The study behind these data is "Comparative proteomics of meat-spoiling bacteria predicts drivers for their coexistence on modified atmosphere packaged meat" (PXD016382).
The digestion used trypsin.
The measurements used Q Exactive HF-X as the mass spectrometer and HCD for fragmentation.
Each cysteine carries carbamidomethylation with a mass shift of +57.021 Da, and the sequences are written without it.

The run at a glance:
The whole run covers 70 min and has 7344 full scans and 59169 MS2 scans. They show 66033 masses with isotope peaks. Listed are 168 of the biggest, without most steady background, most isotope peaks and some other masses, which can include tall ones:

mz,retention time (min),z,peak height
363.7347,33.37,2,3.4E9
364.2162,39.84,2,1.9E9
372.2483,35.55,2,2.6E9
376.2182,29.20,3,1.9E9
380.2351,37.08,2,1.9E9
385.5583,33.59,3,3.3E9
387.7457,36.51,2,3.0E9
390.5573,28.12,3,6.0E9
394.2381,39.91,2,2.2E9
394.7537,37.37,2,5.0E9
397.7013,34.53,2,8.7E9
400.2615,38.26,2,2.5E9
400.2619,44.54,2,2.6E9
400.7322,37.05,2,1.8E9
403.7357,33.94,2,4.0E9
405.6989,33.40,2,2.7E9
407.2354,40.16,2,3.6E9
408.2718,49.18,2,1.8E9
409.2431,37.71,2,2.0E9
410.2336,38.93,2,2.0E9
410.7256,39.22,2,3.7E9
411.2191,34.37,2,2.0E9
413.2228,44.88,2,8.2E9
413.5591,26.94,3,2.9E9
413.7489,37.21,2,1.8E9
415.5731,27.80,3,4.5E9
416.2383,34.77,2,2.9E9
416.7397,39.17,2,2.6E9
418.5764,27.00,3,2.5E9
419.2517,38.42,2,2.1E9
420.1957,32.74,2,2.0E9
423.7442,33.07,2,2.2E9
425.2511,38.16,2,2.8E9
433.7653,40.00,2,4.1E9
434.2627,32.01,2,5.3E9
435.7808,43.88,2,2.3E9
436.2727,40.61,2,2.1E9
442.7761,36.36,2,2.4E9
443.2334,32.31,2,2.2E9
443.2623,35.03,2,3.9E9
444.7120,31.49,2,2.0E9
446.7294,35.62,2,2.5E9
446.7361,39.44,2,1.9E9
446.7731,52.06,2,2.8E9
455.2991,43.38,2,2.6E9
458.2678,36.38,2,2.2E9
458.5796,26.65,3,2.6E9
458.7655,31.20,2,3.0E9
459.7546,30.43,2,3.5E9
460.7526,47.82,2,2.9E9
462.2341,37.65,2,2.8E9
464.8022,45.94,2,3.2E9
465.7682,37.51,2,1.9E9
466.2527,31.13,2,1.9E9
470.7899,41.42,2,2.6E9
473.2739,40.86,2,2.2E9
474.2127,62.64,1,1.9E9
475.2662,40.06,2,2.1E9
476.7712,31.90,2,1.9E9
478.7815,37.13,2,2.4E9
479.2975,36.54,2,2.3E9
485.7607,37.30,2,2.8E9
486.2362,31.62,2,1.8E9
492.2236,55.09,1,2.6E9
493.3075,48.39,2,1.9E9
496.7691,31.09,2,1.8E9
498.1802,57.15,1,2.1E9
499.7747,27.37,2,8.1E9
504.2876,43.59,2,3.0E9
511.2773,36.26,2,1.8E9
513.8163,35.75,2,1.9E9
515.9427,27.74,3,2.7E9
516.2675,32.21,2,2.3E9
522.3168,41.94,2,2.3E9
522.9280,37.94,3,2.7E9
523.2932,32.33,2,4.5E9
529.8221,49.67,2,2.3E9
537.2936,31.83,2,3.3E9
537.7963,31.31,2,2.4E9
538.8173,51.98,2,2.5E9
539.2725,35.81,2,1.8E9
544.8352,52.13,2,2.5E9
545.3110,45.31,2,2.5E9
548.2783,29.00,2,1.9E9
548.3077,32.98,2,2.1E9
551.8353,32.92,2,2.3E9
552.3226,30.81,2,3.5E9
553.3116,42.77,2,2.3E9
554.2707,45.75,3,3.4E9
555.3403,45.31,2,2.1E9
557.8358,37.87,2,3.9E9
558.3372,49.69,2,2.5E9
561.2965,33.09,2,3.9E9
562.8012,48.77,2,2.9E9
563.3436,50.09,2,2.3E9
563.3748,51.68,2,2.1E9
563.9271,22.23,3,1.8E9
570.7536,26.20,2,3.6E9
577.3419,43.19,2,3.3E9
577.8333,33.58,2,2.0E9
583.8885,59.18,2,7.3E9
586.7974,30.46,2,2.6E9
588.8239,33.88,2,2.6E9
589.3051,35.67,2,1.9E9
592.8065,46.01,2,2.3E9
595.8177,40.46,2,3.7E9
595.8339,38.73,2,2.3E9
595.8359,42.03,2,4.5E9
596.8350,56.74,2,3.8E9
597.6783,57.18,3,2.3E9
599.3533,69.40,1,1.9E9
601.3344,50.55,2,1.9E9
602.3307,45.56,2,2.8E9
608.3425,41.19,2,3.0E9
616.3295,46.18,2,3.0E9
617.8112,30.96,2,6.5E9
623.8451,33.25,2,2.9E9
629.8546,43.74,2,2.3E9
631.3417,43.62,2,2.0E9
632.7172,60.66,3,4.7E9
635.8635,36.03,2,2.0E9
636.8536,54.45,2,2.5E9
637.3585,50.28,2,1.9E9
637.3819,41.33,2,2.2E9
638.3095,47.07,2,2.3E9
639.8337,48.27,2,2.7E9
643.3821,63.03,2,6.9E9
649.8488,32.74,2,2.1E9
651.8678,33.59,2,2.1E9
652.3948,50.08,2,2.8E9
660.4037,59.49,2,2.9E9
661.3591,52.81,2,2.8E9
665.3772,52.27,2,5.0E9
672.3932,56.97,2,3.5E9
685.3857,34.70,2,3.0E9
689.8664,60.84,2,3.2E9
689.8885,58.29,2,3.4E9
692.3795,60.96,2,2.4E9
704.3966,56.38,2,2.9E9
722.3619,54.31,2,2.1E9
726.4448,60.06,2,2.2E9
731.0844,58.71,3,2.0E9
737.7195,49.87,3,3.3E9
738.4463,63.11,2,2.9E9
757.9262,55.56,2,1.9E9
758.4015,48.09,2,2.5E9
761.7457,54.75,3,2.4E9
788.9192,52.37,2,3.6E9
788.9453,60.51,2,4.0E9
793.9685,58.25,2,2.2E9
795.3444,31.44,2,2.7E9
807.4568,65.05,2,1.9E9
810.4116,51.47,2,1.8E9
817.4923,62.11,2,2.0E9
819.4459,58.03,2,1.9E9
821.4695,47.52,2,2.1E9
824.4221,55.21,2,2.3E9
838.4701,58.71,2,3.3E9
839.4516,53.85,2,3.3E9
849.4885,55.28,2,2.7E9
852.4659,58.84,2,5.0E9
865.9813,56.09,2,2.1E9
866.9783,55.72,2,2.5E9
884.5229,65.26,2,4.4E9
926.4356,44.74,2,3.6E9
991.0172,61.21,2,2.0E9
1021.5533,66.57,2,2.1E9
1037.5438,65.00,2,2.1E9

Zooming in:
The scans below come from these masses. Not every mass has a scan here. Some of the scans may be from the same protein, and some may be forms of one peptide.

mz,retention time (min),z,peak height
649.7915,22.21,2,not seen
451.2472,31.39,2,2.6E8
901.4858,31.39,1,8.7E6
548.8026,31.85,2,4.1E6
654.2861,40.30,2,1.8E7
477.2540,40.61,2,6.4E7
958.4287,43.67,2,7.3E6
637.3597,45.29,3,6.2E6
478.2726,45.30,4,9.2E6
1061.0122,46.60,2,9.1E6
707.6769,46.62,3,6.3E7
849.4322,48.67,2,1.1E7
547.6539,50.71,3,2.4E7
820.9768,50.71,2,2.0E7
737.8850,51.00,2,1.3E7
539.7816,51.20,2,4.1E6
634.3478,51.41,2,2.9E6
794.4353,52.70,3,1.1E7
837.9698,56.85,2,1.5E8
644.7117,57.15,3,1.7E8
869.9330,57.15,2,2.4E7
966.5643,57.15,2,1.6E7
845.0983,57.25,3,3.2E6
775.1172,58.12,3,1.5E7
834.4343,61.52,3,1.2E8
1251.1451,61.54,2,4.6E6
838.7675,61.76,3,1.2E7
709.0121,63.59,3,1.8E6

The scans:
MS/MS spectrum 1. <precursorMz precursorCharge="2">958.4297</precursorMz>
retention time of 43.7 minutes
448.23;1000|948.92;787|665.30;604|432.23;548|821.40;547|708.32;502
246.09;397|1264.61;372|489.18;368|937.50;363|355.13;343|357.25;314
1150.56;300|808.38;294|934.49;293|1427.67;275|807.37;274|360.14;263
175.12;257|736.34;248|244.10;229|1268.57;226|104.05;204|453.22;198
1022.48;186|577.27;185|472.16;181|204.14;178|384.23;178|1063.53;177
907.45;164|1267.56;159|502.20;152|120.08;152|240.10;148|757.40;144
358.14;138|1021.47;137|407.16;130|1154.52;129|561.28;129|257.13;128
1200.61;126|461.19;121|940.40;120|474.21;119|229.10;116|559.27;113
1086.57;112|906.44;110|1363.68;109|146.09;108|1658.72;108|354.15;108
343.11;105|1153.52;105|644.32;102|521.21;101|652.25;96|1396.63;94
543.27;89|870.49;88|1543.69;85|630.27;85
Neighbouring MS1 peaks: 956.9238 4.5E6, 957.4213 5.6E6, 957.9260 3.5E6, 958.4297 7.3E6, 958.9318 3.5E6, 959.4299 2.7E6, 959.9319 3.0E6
Peaks accounted for: {"448.23": "y(4)+", "821.40": "y(7)+", "708.32": "y(6)+", "246.09": "b(2)+", "1264.61": "y(11)+", "489.18": "b(4)+", "1150.56": "y(10)+", "934.49": "y(8)+", "1427.67": "y(12)+", "360.14": "b(3)+", "104.05": "imm(M)", "577.27": "y(5)+", "472.16": "b(4)-NH3+", "204.14": "y(2)+", "384.23": "y(4)-CH4SO+", "1063.53": "y(9)+", "757.40": "y(7)-CH4SO+", "358.14": "int(NNE)", "407.16": "int(NEY)", "1200.61": "y(11)-CH4SO+", "461.19": "a(4)+", "559.27": "y(5)-H2O+", "1086.57": "y(10)-CH4SO+", "1363.68": "y(12)-CH4SO+", "343.11": "b(3)-NH3+", "644.32": "y(6)-CH4SO+", "521.21": "int(NNEY)", "652.25": "b(5)+", "870.49": "y(8)-CH4SO+"}
Proposed peptide: MNNEYNSEIIMEPM[Oxidation]GK (65%); else MNNEYNSEIIM[Oxidation]EPMGK (35%)
Localization is not certain.
Probable co-eluting peptide: QQDFQNMDVAAPDYDR (2+, m/z 956.92): y(1)+ 175.12, b(2)+ 257.13, y(3)+ 453.22, y(5)+ 665.30, y(6)+ 736.34, y(7)+ 807.37, y(8)+ 906.44, y(9)+ 1021.47

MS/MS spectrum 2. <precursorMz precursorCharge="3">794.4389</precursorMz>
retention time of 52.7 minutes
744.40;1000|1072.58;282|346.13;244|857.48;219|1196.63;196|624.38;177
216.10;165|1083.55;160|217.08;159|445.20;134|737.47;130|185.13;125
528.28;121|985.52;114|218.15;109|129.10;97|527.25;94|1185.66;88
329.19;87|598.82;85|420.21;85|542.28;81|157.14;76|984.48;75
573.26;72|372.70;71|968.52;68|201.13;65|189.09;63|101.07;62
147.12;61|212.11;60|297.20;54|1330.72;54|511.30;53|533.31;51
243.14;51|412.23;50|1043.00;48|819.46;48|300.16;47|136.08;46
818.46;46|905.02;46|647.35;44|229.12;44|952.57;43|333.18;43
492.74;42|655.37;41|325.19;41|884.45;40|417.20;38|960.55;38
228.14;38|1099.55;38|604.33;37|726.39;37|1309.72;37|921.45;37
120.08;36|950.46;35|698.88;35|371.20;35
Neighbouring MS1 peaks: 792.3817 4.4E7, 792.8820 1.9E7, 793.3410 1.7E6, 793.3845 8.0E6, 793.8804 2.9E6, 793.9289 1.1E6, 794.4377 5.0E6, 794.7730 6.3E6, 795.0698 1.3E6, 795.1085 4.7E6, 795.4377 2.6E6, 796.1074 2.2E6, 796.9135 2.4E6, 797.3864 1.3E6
Peaks accounted for: {"744.40": "y(7)+", "1072.58": "y(10)+", "346.13": "b(3)+", "857.48": "y(8)+", "1196.63": "b(11)+", "624.38": "int(PAKDVL)", "216.10": "int(SQ)", "1083.55": "b(10)+", "217.08": "b(2)+", "445.20": "b(4)+", "528.28": "y(10)-NH3++", "218.15": "y(2)+", "129.10": "y(1)-H2O+", "527.25": "int(PNLSD)", "1185.66": "y(11)+", "329.19": "int(ISQ)", "598.82": "b(11)++", "420.21": "y(4)+", "542.28": "b(10)++", "984.48": "b(9)+", "573.26": "b(5)+", "372.70": "y(7)++", "968.52": "y(9)-NH3+", "201.13": "y(2)-NH3+", "189.09": "a(2)+", "101.07": "imm(Q)", "147.12": "y(1)+", "212.11": "int(PN)", "297.20": "int(PAK)", "511.30": "int(PAKDV)", "412.23": "int(PAKD)", "819.46": "b(15)++", "905.02": "y(17)++", "647.35": "y(6)+", "229.12": "int(EV)", "333.18": "y(3)+", "492.74": "b(9)++", "655.37": "b(12)++", "325.19": "int(VQP)", "417.20": "a(4)+", "960.55": "y(18)-NH3++", "228.14": "int(VQ)", "726.39": "y(7)-H2O+", "1309.72": "b(12)+", "698.88": "b(13)++"}
Proposed peptide: SEEVQPAKDVLISQLPNLSDAK (99%)

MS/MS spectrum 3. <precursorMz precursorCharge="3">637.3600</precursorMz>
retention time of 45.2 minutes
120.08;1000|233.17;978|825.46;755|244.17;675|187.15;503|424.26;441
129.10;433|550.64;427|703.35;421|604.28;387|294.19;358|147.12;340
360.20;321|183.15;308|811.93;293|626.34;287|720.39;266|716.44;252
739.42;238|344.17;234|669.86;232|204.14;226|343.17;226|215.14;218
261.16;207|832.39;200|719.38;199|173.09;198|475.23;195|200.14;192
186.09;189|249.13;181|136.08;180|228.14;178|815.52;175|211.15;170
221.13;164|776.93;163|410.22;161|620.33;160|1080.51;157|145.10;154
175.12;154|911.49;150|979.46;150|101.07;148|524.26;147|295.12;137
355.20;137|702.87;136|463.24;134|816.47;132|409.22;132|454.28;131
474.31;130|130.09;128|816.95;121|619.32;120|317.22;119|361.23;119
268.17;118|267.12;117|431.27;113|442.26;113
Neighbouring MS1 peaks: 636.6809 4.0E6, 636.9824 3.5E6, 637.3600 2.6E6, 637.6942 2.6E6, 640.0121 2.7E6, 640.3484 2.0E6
Peaks accounted for: {"120.08": "imm(F)", "233.17": "a(2)+", "825.46": "y(15)++", "129.10": "y(1)-H2O+", "550.64": "y(15)+++", "147.12": "y(1)+", "626.34": "y(6)+", "720.39": "y(13)++", "739.42": "y(7)+", "261.16": "b(2)+", "776.93": "y(14)++", "454.28": "y(4)+", "130.09": "y(1)-NH3+", "816.95": "y(15)-NH3++", "317.22": "y(3)+"}
Proposed peptide: FIPLTDKNELLGDHAVK (99%)

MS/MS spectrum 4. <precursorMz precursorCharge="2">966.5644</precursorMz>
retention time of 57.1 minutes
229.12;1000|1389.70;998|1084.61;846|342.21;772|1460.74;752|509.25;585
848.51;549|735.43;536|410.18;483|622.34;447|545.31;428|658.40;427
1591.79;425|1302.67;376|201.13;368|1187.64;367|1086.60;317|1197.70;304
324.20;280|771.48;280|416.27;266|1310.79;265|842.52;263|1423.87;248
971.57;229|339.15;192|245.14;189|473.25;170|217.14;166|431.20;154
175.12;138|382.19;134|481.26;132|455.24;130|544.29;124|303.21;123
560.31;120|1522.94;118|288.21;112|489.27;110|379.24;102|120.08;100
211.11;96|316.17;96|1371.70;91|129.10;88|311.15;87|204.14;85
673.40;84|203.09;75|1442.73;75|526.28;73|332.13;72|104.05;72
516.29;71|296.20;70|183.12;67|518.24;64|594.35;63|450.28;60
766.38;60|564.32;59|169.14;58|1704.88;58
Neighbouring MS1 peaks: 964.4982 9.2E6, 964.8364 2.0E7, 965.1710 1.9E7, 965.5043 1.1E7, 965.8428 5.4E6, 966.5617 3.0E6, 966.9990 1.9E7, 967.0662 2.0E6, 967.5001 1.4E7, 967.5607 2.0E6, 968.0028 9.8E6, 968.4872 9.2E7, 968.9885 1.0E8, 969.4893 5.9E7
Peaks accounted for: {"1084.61": "y(11)+", "509.25": "b(6)+", "848.51": "b(9)+", "735.43": "b(8)+", "410.18": "b(5)+", "622.34": "b(7)+", "1197.70": "y(12)+", "1310.79": "y(13)+", "1423.87": "y(14)+", "339.15": "b(4)+", "382.19": "a(5)+", "481.26": "a(6)+", "303.21": "y(3)+", "560.31": "y(6)+", "1522.94": "y(15)+", "489.27": "y(5)+", "129.10": "y(1)-H2O+", "311.15": "a(4)+", "204.14": "y(2)+", "673.40": "y(7)+", "594.35": "a(7)+"}
Proposed peptide: SGGHAVLLLPSNILAGEVGK (99%)

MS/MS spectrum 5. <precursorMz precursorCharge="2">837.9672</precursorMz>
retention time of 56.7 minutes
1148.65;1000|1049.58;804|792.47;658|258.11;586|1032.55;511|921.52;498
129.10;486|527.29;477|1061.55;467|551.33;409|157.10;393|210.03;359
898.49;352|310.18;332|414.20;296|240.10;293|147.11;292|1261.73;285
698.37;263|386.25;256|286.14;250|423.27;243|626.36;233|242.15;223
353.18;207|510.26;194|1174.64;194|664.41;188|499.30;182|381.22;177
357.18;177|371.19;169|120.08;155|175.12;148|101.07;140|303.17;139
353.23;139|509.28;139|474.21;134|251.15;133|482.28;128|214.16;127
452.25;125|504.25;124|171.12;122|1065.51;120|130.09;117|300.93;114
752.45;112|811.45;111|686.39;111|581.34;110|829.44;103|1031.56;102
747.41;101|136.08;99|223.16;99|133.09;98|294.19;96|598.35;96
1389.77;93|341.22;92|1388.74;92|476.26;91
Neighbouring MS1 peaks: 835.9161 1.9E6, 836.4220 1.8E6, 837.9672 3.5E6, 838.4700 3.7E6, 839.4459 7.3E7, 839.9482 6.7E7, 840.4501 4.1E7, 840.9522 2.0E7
Peaks accounted for: {"1148.65": "y(10)+", "1049.58": "y(9)+", "792.47": "y(7)+", "258.11": "int(EQ)", "1032.55": "y(9)-NH3+", "921.52": "y(8)+", "129.10": "a(2)+", "527.29": "b(5)+", "551.33": "y(4)+", "157.10": "b(2)+", "310.18": "y(2)+", "414.20": "b(4)+", "240.10": "int(EQ-H2O)", "147.11": "y(1)+", "1261.73": "y(11)+", "286.14": "b(3)+", "423.27": "y(3)+", "626.36": "b(6)+", "242.15": "int(QL)", "510.26": "b(5)-NH3+", "664.41": "y(5)+", "357.18": "int(VEQ)", "101.07": "imm(Q)", "509.28": "b(5)-H2O+", "214.16": "int(QL-CO)", "130.09": "y(1)-NH3+", "1031.56": "y(9)-H2O+", "136.08": "imm(Y)", "341.22": "int(QLV)"}
Proposed peptide: GVEQLVQEGAIQLYK (99%)

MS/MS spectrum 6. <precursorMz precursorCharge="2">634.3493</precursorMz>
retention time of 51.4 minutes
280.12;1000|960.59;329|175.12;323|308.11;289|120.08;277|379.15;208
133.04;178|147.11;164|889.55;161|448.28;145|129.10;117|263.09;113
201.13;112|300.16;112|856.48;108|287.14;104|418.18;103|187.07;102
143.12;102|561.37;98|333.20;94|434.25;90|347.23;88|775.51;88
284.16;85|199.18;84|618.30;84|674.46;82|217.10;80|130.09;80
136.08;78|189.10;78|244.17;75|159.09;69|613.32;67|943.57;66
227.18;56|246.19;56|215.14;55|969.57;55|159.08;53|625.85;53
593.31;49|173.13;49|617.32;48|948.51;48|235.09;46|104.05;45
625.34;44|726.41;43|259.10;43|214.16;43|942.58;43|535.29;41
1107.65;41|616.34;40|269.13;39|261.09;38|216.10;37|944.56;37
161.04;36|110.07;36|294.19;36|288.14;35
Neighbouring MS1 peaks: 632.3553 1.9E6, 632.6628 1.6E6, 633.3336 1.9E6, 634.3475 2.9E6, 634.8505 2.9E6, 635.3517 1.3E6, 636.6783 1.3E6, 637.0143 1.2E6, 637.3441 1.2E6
Peaks accounted for: {"280.12": "a(2)+", "960.59": "y(9)+", "308.11": "b(2)+", "120.08": "imm(F)", "379.15": "b(3)+", "133.04": "a(1)+", "147.11": "y(1)+", "889.55": "y(8)+", "448.28": "y(4)+", "129.10": "y(1)-H2O+", "201.13": "int(TV)", "287.14": "int(ANT)", "561.37": "y(5)+", "347.23": "y(3)+", "199.18": "int(LL-CO)", "674.46": "y(6)+", "130.09": "y(1)-NH3+", "227.18": "int(LL)", "246.19": "y(2)+", "215.14": "int(TL)", "625.85": "precursor-H2O++ M+1", "173.13": "int(TV-CO)", "625.34": "precursor-H2O++", "942.58": "y(9)-H2O+", "1107.65": "y(10)+", "269.13": "int(ANT-H2O)", "216.10": "int(NT)"}
Proposed peptide: CFANTLLTTVK (99%)

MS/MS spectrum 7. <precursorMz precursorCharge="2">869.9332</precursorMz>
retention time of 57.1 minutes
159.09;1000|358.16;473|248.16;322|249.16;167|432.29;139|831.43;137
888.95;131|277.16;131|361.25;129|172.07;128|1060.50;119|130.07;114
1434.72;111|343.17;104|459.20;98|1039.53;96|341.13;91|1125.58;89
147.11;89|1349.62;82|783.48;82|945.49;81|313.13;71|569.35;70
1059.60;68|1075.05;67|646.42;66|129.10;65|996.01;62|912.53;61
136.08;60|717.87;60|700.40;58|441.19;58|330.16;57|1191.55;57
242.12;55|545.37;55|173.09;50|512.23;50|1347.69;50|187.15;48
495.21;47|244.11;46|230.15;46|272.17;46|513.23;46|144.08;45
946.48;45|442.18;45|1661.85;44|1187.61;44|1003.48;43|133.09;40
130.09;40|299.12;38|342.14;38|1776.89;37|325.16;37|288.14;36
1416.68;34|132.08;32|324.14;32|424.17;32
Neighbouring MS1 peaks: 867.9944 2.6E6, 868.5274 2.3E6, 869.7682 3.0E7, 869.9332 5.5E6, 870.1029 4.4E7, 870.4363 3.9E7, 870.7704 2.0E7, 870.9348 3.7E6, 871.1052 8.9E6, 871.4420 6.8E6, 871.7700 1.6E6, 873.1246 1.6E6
Peaks accounted for: {"249.16": "a(2)+", "277.16": "b(2)+", "1060.50": "y(10)+", "1349.62": "y(13)+", "569.35": "y(5)+", "136.08": "imm(Y)", "700.40": "y(6)+", "1191.55": "y(11)+", "272.17": "y(2)+", "946.48": "y(8)+", "1003.48": "y(9)+"}
Proposed peptide: YIIGTMGGMDMPLSPR (90%)
Probable co-eluting peptide: NGWTASTIDGGLSCQFEHTLAITK (3+, m/z 869.77): y(1)+ 147.11, b(2)+ 172.07, y(2)+ 248.16, b(3)+ 358.16, y(3)+ 361.25, y(4)+ 432.29, b(4)+ 459.20, y(5)+ 545.37, y(6)+ 646.42, y(7)+ 783.48, y(8)+ 912.53, y(9)+ 1059.60, y(11)+ 1347.69, y(12)+ 1434.72, y(15)+ 1661.85

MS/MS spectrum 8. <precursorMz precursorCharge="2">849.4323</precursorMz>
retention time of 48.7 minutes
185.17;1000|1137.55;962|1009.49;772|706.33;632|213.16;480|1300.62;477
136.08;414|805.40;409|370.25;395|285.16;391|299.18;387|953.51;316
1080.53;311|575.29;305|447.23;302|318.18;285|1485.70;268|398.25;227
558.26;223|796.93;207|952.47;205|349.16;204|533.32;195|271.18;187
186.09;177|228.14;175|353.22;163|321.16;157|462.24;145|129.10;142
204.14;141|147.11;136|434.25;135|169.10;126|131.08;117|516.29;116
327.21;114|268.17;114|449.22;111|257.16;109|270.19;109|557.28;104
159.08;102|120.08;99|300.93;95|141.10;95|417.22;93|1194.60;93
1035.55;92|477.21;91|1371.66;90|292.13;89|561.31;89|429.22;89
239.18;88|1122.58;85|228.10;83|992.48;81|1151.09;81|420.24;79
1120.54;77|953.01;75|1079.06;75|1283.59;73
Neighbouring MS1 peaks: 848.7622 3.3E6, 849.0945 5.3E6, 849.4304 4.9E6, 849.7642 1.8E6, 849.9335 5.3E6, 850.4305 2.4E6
Peaks accounted for: {"185.17": "a(2)+", "1137.55": "y(11)+", "1009.49": "y(9)+", "706.33": "y(6)+", "213.16": "b(2)+", "1300.62": "y(12)+", "136.08": "imm(Y)", "805.40": "y(7)+", "370.25": "a(5)+", "299.18": "int(LGGA)", "1080.53": "y(10)+", "575.29": "y(5)+", "447.23": "y(4)+", "318.18": "y(3)+", "1485.70": "y(15)+", "398.25": "b(5)+", "558.26": "y(5)-NH3+", "952.47": "y(8)+", "349.16": "int(GGAY)", "533.32": "a(6)+", "186.09": "int(GGA)", "228.14": "int(LGG)", "129.10": "y(1)-H2O+", "204.14": "y(2)+", "147.11": "y(1)+", "327.21": "b(4)+", "270.19": "b(3)+", "557.28": "y(5)-H2O+", "120.08": "imm(F)", "1371.66": "y(13)+", "292.13": "int(GAY)", "561.31": "b(6)+", "429.22": "y(4)-H2O+", "1283.59": "y(12)-NH3+"}
Proposed peptide: VLGGAYGAGFVMQENGK (99%)

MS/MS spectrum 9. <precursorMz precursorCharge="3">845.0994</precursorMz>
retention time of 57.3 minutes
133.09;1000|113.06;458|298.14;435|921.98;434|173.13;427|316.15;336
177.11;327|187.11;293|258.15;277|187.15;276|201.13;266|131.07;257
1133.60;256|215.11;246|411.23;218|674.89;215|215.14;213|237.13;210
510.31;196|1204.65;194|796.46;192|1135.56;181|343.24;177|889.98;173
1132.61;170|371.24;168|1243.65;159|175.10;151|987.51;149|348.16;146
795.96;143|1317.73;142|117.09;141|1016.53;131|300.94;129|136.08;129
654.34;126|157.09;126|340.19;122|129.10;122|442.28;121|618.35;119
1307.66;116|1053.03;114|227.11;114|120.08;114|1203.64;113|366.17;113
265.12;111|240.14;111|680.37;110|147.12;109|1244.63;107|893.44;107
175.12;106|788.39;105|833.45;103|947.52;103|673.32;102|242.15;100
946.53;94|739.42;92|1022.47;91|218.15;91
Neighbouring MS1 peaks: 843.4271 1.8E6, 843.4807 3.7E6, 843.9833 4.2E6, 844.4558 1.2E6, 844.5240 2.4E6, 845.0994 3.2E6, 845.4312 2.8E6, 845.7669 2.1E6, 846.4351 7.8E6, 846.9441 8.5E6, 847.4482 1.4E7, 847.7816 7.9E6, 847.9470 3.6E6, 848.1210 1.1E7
Peaks accounted for: {"298.14": "b(3)-H2O+", "921.98": "y(17)++", "316.15": "b(3)+", "187.11": "a(2)+", "258.15": "int(VGT)", "215.11": "b(2)+", "411.23": "b(4)-H2O+", "889.98": "y(17)-CH4SO++", "129.10": "y(1)-H2O+", "1053.03": "y(19)++", "120.08": "imm(F)", "240.14": "int(VGT-H2O)", "147.12": "y(1)+", "788.39": "b(7)+", "673.32": "y(5)+"}
Proposed peptide: DVTIFDPAVGTGNLLM[Oxidation]TVHNQM[Oxidation]K (90%)

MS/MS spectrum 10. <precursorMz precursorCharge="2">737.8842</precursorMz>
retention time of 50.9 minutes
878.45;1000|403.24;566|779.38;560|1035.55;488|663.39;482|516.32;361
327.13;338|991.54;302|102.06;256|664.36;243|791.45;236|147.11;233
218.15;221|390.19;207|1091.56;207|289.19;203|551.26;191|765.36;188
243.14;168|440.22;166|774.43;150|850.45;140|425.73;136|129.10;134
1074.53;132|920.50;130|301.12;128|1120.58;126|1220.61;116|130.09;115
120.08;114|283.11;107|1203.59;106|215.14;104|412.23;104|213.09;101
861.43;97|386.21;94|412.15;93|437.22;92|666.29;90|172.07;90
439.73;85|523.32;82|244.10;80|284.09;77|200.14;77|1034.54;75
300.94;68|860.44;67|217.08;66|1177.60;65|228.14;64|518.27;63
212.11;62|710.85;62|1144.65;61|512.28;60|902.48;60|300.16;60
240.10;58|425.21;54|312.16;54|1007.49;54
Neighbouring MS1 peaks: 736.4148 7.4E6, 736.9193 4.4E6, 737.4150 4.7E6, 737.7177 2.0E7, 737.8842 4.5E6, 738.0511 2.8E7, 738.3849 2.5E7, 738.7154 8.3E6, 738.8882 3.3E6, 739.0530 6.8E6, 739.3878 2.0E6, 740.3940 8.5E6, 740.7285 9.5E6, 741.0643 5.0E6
Peaks accounted for: {"1035.55": "y(9)+", "327.13": "b(3)+", "102.06": "imm(E)", "147.11": "y(1)+", "440.22": "b(4)+", "129.10": "y(1)-H2O+", "130.09": "y(1)-NH3+", "412.23": "a(4)+", "213.09": "b(2)+", "518.27": "y(9)++", "425.21": "y(3)+"}
Proposed peptide: DPNLPETLAVYDK (90%)
Probable co-eluting peptide: LGEHNIDVLEGNEQFINAAK (3+, m/z 737.72): y(2)+ 218.15, y(3)+ 289.19, b(3)+ 300.16, y(4)+ 403.24, b(4)+ 437.22, y(5)+ 516.32, b(5)+ 551.26, y(6)+ 663.39, b(7)+ 779.38, y(7)+ 791.45, b(8)+ 878.45, y(8)+ 920.50, b(9)+ 991.54, y(9)+ 1034.54, y(10)+ 1091.56, b(10)+ 1120.58, b(11)+ 1177.60, y(11)+ 1220.61

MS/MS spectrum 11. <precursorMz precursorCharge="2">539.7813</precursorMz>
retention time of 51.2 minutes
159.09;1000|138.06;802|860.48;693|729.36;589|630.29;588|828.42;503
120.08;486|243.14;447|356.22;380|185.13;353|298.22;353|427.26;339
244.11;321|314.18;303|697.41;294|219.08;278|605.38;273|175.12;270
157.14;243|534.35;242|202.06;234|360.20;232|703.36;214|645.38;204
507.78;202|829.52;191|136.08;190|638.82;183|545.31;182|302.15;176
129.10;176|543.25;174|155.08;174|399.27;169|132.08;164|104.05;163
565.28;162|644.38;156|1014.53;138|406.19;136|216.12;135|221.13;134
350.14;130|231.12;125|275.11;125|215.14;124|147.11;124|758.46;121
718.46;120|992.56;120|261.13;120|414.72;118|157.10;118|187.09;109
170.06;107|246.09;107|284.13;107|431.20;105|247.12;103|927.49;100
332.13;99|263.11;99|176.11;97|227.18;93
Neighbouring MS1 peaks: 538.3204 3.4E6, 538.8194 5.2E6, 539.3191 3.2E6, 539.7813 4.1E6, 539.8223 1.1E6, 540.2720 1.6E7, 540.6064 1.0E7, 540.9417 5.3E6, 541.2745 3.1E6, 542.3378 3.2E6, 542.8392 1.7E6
Peaks accounted for: {"860.48": "y(6)+", "120.08": "imm(F)", "697.41": "y(5)+", "219.08": "b(2)+", "175.12": "y(1)+", "534.35": "y(4)+", "136.08": "imm(Y)", "155.08": "b(2)-CH4SO+", "104.05": "imm(M)"}
Proposed peptide: AM[Oxidation]YYFVLR (99%)
Probable co-eluting peptide: VGWFDSVVVSHACR (3+, m/z 540.27): b(2)+ 157.10, y(3)+ 406.19, y(4)+ 543.25, y(5)+ 630.29, y(6)+ 729.36, y(7)+ 828.42, y(8)+ 927.49, y(9)+ 1014.53

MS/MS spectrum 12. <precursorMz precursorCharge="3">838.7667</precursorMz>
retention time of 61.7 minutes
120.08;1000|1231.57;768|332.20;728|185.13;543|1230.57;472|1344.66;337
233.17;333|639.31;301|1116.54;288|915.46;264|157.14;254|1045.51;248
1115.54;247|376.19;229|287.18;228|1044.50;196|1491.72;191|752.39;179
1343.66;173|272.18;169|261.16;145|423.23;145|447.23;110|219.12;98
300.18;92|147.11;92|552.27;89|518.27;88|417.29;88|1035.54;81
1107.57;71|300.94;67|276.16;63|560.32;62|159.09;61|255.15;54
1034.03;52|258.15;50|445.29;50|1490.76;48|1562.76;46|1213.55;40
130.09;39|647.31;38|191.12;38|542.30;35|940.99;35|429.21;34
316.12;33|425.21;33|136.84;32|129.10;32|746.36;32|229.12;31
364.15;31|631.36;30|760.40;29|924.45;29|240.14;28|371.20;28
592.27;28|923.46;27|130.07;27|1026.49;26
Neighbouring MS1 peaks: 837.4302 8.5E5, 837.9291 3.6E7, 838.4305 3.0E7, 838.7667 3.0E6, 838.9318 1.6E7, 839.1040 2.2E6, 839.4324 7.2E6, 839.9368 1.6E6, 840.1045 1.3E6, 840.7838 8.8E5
Peaks accounted for: {"120.08": "imm(F)", "272.18": "a(2)+", "447.23": "b(3)+", "300.18": "b(2)+", "147.11": "y(1)+", "518.27": "y(9)++", "1035.54": "y(9)+", "1107.57": "y(18)++", "159.09": "imm(W)", "1034.03": "y(17)++", "130.09": "y(1)-NH3+", "940.99": "y(16)++", "425.21": "y(3)+", "129.10": "y(1)-H2O+"}
Proposed peptide: WLFWSYRDPNLPETLAVYDK selected as M+1 (60%)

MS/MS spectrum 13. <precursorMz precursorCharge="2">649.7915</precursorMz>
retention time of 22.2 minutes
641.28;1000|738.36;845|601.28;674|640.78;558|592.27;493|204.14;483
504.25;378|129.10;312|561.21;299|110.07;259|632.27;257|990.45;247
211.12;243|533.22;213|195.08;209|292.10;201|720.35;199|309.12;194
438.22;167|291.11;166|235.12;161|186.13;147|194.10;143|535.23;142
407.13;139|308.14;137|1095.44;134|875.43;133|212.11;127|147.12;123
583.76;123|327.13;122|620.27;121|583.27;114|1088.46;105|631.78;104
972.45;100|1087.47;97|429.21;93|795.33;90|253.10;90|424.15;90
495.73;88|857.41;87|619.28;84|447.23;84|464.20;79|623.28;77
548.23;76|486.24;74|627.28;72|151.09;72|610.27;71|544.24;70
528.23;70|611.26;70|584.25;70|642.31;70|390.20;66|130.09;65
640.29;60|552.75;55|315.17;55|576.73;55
Peaks accounted for: no ion series assigned
Proposed peptide: no peptide assigned

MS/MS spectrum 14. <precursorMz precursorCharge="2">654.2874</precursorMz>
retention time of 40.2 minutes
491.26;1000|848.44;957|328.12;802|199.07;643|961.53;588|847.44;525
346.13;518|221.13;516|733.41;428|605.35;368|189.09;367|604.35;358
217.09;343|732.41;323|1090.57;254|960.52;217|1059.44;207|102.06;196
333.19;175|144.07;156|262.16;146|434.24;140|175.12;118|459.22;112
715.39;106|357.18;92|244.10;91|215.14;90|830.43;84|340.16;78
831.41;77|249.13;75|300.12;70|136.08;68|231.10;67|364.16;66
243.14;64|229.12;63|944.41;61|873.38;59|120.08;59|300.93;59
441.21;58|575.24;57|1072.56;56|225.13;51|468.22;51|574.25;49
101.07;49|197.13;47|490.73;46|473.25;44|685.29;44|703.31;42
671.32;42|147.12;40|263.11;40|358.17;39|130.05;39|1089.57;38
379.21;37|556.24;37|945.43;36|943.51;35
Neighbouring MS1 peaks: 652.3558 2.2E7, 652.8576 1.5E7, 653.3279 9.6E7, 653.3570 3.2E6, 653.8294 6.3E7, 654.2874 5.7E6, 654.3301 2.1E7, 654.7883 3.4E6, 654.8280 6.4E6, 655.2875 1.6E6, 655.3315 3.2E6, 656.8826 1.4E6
Peaks accounted for: {"221.13": "a(2)+", "1059.44": "y(9)+", "102.06": "imm(E)", "249.13": "b(2)+", "136.08": "imm(Y)", "364.16": "b(3)+", "944.41": "y(8)+", "873.38": "y(7)+", "120.08": "imm(F)", "671.32": "y(5)+", "147.12": "y(1)+", "379.21": "y(3)+"}
Proposed peptide: TFDASDYEMTK (90%)
Probable co-eluting peptide: DTELDQLGTASR (2+, m/z 653.33): y(1)+ 175.12, b(2)+ 217.09, y(2)+ 262.16, y(3)+ 333.19, b(3)+ 346.13, y(4)+ 434.24, b(4)+ 459.22, y(5)+ 491.26, b(5)+ 574.25, y(6)+ 604.35, y(7)+ 732.41, y(8)+ 847.44, y(9)+ 960.52, y(10)+ 1089.57

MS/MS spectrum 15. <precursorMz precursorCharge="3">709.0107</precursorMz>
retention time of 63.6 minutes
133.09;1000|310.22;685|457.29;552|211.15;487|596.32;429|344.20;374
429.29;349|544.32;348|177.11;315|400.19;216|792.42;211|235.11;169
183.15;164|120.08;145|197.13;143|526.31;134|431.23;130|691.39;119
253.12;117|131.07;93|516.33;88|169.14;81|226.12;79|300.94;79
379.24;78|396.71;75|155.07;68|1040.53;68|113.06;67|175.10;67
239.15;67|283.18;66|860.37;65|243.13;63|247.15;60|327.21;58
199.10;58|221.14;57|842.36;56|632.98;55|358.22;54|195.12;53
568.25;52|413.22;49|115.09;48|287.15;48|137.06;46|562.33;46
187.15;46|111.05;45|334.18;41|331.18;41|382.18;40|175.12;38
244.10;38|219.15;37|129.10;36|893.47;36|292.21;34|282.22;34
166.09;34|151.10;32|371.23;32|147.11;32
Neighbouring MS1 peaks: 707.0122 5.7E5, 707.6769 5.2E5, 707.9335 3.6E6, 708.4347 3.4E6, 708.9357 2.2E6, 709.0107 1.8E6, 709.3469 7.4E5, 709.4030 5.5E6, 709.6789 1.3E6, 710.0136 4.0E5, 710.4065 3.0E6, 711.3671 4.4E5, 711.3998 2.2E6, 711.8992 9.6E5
Peaks accounted for: {"792.42": "y(6)+", "120.08": "imm(F)", "396.71": "y(6)++", "1040.53": "y(8)+", "860.37": "b(7)+", "842.36": "b(7)-H2O+", "175.12": "y(1)+", "893.47": "y(7)+"}
Proposed peptide: N[Deamidated]LHFESMPQFTPELFMR (45%)

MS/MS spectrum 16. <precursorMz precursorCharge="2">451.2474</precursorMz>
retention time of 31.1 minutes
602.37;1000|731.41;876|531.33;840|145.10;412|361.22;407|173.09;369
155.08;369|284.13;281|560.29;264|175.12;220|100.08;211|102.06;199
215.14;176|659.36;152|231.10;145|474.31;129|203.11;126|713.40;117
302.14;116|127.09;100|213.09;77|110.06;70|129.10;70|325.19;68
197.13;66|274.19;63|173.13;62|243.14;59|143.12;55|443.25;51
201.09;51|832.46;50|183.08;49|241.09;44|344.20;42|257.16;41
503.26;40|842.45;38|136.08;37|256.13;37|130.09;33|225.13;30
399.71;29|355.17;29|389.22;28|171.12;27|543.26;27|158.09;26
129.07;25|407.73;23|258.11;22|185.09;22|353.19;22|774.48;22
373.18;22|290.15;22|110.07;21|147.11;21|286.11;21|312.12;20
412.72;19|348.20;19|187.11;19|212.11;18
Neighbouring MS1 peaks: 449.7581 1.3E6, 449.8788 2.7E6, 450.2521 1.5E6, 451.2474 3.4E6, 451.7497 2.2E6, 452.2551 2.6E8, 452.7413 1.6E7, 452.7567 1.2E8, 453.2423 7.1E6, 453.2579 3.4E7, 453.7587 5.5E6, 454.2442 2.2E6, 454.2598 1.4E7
Peaks accounted for: {"560.29": "y(5)+", "175.12": "y(1)+", "102.06": "a(1)+", "215.14": "a(2)+", "659.36": "y(6)+", "243.14": "b(2)+", "503.26": "y(4)+", "225.13": "b(2)-H2O+", "389.22": "y(3)+", "543.26": "y(5)-NH3+", "158.09": "y(1)-NH3+", "290.15": "y(2)+"}
Proposed peptide: ELVGNVDR (99%)

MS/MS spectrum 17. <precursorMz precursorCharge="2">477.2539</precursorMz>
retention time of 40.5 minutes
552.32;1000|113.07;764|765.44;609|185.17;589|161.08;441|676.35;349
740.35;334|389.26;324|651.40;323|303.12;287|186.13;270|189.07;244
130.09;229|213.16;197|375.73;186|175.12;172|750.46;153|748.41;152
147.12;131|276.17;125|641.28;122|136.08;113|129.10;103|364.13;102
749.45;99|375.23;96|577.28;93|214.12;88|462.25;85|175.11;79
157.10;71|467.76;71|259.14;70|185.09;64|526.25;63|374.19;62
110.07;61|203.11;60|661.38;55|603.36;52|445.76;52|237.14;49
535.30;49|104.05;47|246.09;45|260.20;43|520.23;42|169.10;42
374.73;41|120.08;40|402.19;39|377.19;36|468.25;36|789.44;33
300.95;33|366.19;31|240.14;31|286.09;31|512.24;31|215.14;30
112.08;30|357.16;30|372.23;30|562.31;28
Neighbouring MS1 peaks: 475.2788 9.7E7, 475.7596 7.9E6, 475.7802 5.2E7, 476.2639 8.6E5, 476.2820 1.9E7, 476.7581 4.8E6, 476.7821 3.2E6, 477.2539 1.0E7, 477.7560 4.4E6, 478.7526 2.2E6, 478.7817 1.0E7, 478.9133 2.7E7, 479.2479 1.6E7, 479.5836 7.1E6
Peaks accounted for: {"552.32": "y(4)+", "765.44": "y(6)+", "161.08": "a(2)+", "389.26": "y(3)+", "651.40": "y(5)+", "303.12": "b(3)+", "186.13": "int(NV-CO)", "189.07": "b(2)+", "175.12": "y(1)+", "748.41": "y(6)-NH3+", "276.17": "y(2)+", "136.08": "imm(Y)", "214.12": "int(NV)", "259.14": "y(2)-NH3+", "374.19": "a(4)+", "535.30": "y(4)-NH3+", "104.05": "imm(M)", "246.09": "int(MN)", "402.19": "b(4)+", "377.19": "int(NVY)", "468.25": "precursor-H2O++", "286.09": "b(3)-NH3+", "215.14": "int(LT)", "372.23": "y(3)-NH3+"}
Proposed peptide: GMNVYLTR (99%)

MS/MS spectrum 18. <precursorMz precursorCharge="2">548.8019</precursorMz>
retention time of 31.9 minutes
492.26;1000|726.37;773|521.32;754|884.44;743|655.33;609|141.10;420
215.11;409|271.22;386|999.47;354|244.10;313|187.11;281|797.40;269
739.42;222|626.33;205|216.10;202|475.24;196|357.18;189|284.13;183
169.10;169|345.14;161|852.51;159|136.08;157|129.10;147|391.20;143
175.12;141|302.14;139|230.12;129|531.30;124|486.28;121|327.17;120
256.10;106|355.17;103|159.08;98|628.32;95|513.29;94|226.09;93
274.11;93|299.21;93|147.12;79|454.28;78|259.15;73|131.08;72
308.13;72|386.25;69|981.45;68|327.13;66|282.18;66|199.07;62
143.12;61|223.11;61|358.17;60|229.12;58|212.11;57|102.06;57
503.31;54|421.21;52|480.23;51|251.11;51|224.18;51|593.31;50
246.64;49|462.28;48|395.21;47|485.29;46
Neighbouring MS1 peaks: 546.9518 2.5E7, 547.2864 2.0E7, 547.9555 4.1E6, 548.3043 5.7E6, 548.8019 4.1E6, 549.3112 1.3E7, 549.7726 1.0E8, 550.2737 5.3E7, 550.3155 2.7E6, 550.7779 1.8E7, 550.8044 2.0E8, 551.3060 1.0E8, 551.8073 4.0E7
Peaks accounted for: {"244.10": "b(2)+", "739.42": "y(7)+", "626.33": "y(6)+", "216.10": "a(2)+", "357.18": "b(3)+", "852.51": "y(8)+", "129.10": "y(1)-H2O+", "226.09": "b(2)-H2O+", "299.21": "y(3)-H2O+", "147.12": "y(1)+", "454.28": "y(4)+", "102.06": "imm(E)"}
Proposed peptide: NELLGDHAVK selected as M+1 (80%)

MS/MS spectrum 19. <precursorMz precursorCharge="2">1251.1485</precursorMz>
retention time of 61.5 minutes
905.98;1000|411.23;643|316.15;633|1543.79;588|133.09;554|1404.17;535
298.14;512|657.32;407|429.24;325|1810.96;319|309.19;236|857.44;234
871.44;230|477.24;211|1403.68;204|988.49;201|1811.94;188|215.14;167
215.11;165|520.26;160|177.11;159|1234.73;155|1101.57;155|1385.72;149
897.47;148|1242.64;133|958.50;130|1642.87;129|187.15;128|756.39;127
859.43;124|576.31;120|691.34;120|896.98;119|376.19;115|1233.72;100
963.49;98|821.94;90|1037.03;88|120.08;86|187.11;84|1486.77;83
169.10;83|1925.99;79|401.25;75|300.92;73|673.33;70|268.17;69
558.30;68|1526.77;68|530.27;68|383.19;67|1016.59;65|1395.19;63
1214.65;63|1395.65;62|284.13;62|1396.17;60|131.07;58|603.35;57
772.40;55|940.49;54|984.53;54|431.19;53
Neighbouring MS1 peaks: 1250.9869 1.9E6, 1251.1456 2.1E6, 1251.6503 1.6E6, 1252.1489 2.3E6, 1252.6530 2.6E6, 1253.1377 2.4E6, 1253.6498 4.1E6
Relative to scan 9, this peptide measures about 31.99 Da lighter. The peaks in common include scan 9's b(2)+ and b(3)+. Shifted by that mass, divided by the ion's charge: scan 9's y(17)++ to 905.98, y(19)++ to 1037.03.
Peaks accounted for: {"905.98": "y(17)++", "411.23": "b(4)-H2O+", "316.15": "b(3)+", "1543.79": "y(14)+", "298.14": "b(3)-H2O+", "657.32": "y(5)+", "429.24": "b(4)+", "1810.96": "y(17)+", "857.44": "y(7)+", "477.24": "int(TIFD)", "988.49": "y(8)+", "215.14": "int(TI)", "215.11": "b(2)+", "520.26": "y(4)+", "1101.57": "y(9)+", "1385.72": "y(12)+", "897.47": "y(17)-NH3++", "1242.64": "precursor-NH3++", "958.50": "b(9)+", "1642.87": "y(15)+", "187.15": "int(TI-CO)", "756.39": "y(6)+", "859.43": "b(8)+", "576.31": "b(5)+", "691.34": "b(6)+", "896.98": "y(17)-H2O++", "376.19": "int(IFD)", "963.49": "y(18)++", "821.94": "y(15)++", "1037.03": "y(19)++", "120.08": "imm(F)", "187.11": "a(2)+", "1486.77": "y(13)+", "169.10": "int(PA)", "1925.99": "y(18)+", "401.25": "a(4)+", "673.33": "b(6)-H2O+", "268.17": "int(PAV)", "558.30": "b(5)-H2O+", "1526.77": "y(14)-NH3+", "1214.65": "y(10)+", "284.13": "int(DPA)", "772.40": "y(14)++", "940.49": "b(9)-H2O+"}
Proposed peptide: DVTIFDPAVGTGNLLMTVHNQMK (99%)

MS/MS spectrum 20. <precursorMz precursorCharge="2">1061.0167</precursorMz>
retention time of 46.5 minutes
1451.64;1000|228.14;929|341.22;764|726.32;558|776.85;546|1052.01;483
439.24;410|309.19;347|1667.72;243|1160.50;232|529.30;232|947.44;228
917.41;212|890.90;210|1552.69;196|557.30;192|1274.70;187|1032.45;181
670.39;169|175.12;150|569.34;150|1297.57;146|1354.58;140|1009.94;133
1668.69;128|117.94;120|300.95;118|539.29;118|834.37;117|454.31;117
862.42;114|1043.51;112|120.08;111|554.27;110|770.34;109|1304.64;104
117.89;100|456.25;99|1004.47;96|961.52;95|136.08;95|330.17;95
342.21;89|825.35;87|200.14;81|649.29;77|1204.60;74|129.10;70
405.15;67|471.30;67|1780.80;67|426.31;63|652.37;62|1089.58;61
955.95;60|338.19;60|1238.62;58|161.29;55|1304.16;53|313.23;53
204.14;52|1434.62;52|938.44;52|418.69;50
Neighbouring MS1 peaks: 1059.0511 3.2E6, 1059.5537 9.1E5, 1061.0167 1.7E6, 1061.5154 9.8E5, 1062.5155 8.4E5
Peaks accounted for: {"1451.64": "y(12)+", "228.14": "b(2)+", "341.22": "b(3)+", "726.32": "y(12)++", "776.85": "y(13)++", "1052.01": "precursor-H2O++", "439.24": "y(3)+", "1667.72": "y(14)+", "1160.50": "y(9)+", "947.44": "y(16)++", "917.41": "y(7)+", "890.90": "y(15)++", "1552.69": "y(13)+", "1032.45": "y(8)+", "670.39": "b(6)+", "175.12": "y(1)+", "569.34": "b(5)+", "1297.57": "y(10)+", "1354.58": "y(11)+", "834.37": "y(14)++", "454.31": "b(4)+", "120.08": "imm(F)", "554.27": "y(4)+", "770.34": "y(6)+", "456.25": "int(NILD)", "1004.47": "y(17)++", "961.52": "b(9)+", "136.08": "imm(Y)", "330.17": "int(LDT)", "825.35": "y(14)-H2O++", "200.14": "a(2)+", "649.29": "y(10)++", "1204.60": "b(11)+", "1780.80": "y(15)+", "426.31": "a(4)+", "652.37": "b(6)-H2O+", "1089.58": "b(10)+", "338.19": "y(2)+", "313.23": "a(3)+", "1434.62": "y(12)-NH3+", "938.44": "y(16)-H2O++"}
Proposed peptide: INILDTPGHQDFSEDTYR (99%)

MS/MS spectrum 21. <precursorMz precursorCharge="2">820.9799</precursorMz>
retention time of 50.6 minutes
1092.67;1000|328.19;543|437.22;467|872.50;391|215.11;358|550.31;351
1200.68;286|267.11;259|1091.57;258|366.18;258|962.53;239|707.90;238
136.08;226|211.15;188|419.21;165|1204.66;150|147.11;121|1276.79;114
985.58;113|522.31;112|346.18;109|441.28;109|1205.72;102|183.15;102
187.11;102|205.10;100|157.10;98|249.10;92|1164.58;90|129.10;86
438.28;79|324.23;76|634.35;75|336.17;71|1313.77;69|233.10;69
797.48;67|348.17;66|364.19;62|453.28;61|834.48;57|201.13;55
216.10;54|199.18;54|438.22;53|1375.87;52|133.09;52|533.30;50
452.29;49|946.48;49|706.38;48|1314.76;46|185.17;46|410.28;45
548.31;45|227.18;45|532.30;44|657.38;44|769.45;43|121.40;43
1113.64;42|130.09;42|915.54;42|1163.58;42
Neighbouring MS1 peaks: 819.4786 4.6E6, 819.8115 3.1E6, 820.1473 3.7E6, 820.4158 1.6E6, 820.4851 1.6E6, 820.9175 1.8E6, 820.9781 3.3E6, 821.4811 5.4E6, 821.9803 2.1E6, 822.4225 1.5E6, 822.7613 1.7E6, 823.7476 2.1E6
Peaks accounted for: {"328.19": "b(3)+", "872.50": "y(8)+", "215.11": "b(2)+", "1200.68": "y(11)+", "147.11": "y(1)+", "985.58": "y(9)+", "441.28": "b(4)+", "187.11": "a(2)+", "129.10": "y(1)-H2O+", "1313.77": "y(12)+", "548.31": "y(5)+", "657.38": "y(12)++", "769.45": "b(7)+", "1113.64": "y(10)+", "130.09": "y(1)-NH3+"}
Proposed peptide: DVLISQLPNLSDAKK (99%)
Probable co-eluting peptide: VGAPLIEGATVTGTVEK (2+, m/z 821.47): b(2)+ 157.10, y(5)+ 533.30, y(6)+ 634.35, y(10)+ 962.53, y(11)+ 1091.57, y(12)+ 1204.66

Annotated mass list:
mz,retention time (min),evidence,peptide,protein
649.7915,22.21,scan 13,not assigned,-
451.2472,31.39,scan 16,ELVGNVDR,prfC
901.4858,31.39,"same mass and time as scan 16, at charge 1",ELVGNVDR,prfC
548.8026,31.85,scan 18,NELLGDHAVK selected as M+1 (uncertain),"prfC, if the peptide is right"
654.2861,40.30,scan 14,TFDASDYEMTK,Peptidase M16 (A0A1D2KBB4)
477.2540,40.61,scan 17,GMNVYLTR,prfC
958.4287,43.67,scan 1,MNNEYNSEIIMEPM[Oxidation]GK (site uncertain),prfC
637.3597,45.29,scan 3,FIPLTDKNELLGDHAVK,prfC
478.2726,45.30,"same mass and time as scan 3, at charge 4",FIPLTDKNELLGDHAVK,prfC
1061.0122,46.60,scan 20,INILDTPGHQDFSEDTYR,prfC
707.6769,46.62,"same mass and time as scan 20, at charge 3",INILDTPGHQDFSEDTYR,prfC
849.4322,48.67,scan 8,VLGGAYGAGFVMQENGK,Peptidase M16 (A0A1D2KBB4)
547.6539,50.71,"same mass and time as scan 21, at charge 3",DVLISQLPNLSDAKK,Class I SAM-dependent methyltransferase (A0A1D2LXR1)
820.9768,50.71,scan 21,DVLISQLPNLSDAKK,Class I SAM-dependent methyltransferase (A0A1D2LXR1)
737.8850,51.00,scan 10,DPNLPETLAVYDK,Peptidase M16 (A0A1D2KBB4)
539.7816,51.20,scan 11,AM[Oxidation]YYFVLR,DUF2508 domain-containing protein (A0A1D2KGL4)
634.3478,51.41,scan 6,CFANTLLTTVK,Metal-independent alpha-mannosidase (A0A2X0QHU9)
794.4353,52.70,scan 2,SEEVQPAKDVLISQLPNLSDAK,Class I SAM-dependent methyltransferase (A0A1D2LXR1)
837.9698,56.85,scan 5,GVEQLVQEGAIQLYK,prfC
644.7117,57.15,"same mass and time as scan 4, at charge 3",SGGHAVLLLPSNILAGEVGK,Class I SAM-dependent methyltransferase (A0A1D2LXR1)
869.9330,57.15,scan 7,YIIGTMGGMDMPLSPR,Peptidase M16 (A0A1D2KBB4)
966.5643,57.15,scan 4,SGGHAVLLLPSNILAGEVGK,Class I SAM-dependent methyltransferase (A0A1D2LXR1)
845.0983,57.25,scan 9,DVTIFDPAVGTGNLLM[Oxidation]TVHNQM[Oxidation]K,Class I SAM-dependent methyltransferase (A0A1D2LXR1)
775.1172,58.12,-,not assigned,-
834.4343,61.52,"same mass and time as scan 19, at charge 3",DVTIFDPAVGTGNLLMTVHNQMK,Class I SAM-dependent methyltransferase (A0A1D2LXR1)
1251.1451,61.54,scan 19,DVTIFDPAVGTGNLLMTVHNQMK,Class I SAM-dependent methyltransferase (A0A1D2LXR1)
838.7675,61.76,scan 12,WLFWSYRDPNLPETLAVYDK selected as M+1 (uncertain),"Peptidase M16 (A0A1D2KBB4), if the peptide is right"
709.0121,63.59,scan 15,N[Deamidated]LHFESMPQFTPELFMR (only a guess),"prfC, if the peptide is right"

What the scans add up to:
- Scans 1, 3, 5, 16, 17 and 20: 6 peptides of Peptide chain release factor 3 (prfC, A0A1D2K1X5). These scans cover residues 83-100, 177-184, 201-217, 327-334, 415-429 and 453-468 of its 524 residues. Scans 15 and 18 may belong here too.
- Scans 2, 4, 9, 19 and 21: 4 peptides of Class I SAM-dependent methyltransferase (BTBSAS_10280, A0A1D2LXR1). These scans cover residues 120-142, 235-254 and 293-315 of its 330 residues.
- Scans 7, 8, 10 and 14: 4 peptides of Peptidase M16 (CNY62_03405, A0A1D2KBB4). These scans cover residues 833-849, 857-869 and 876-902 of its 974 residues. Scan 12 may belong here too.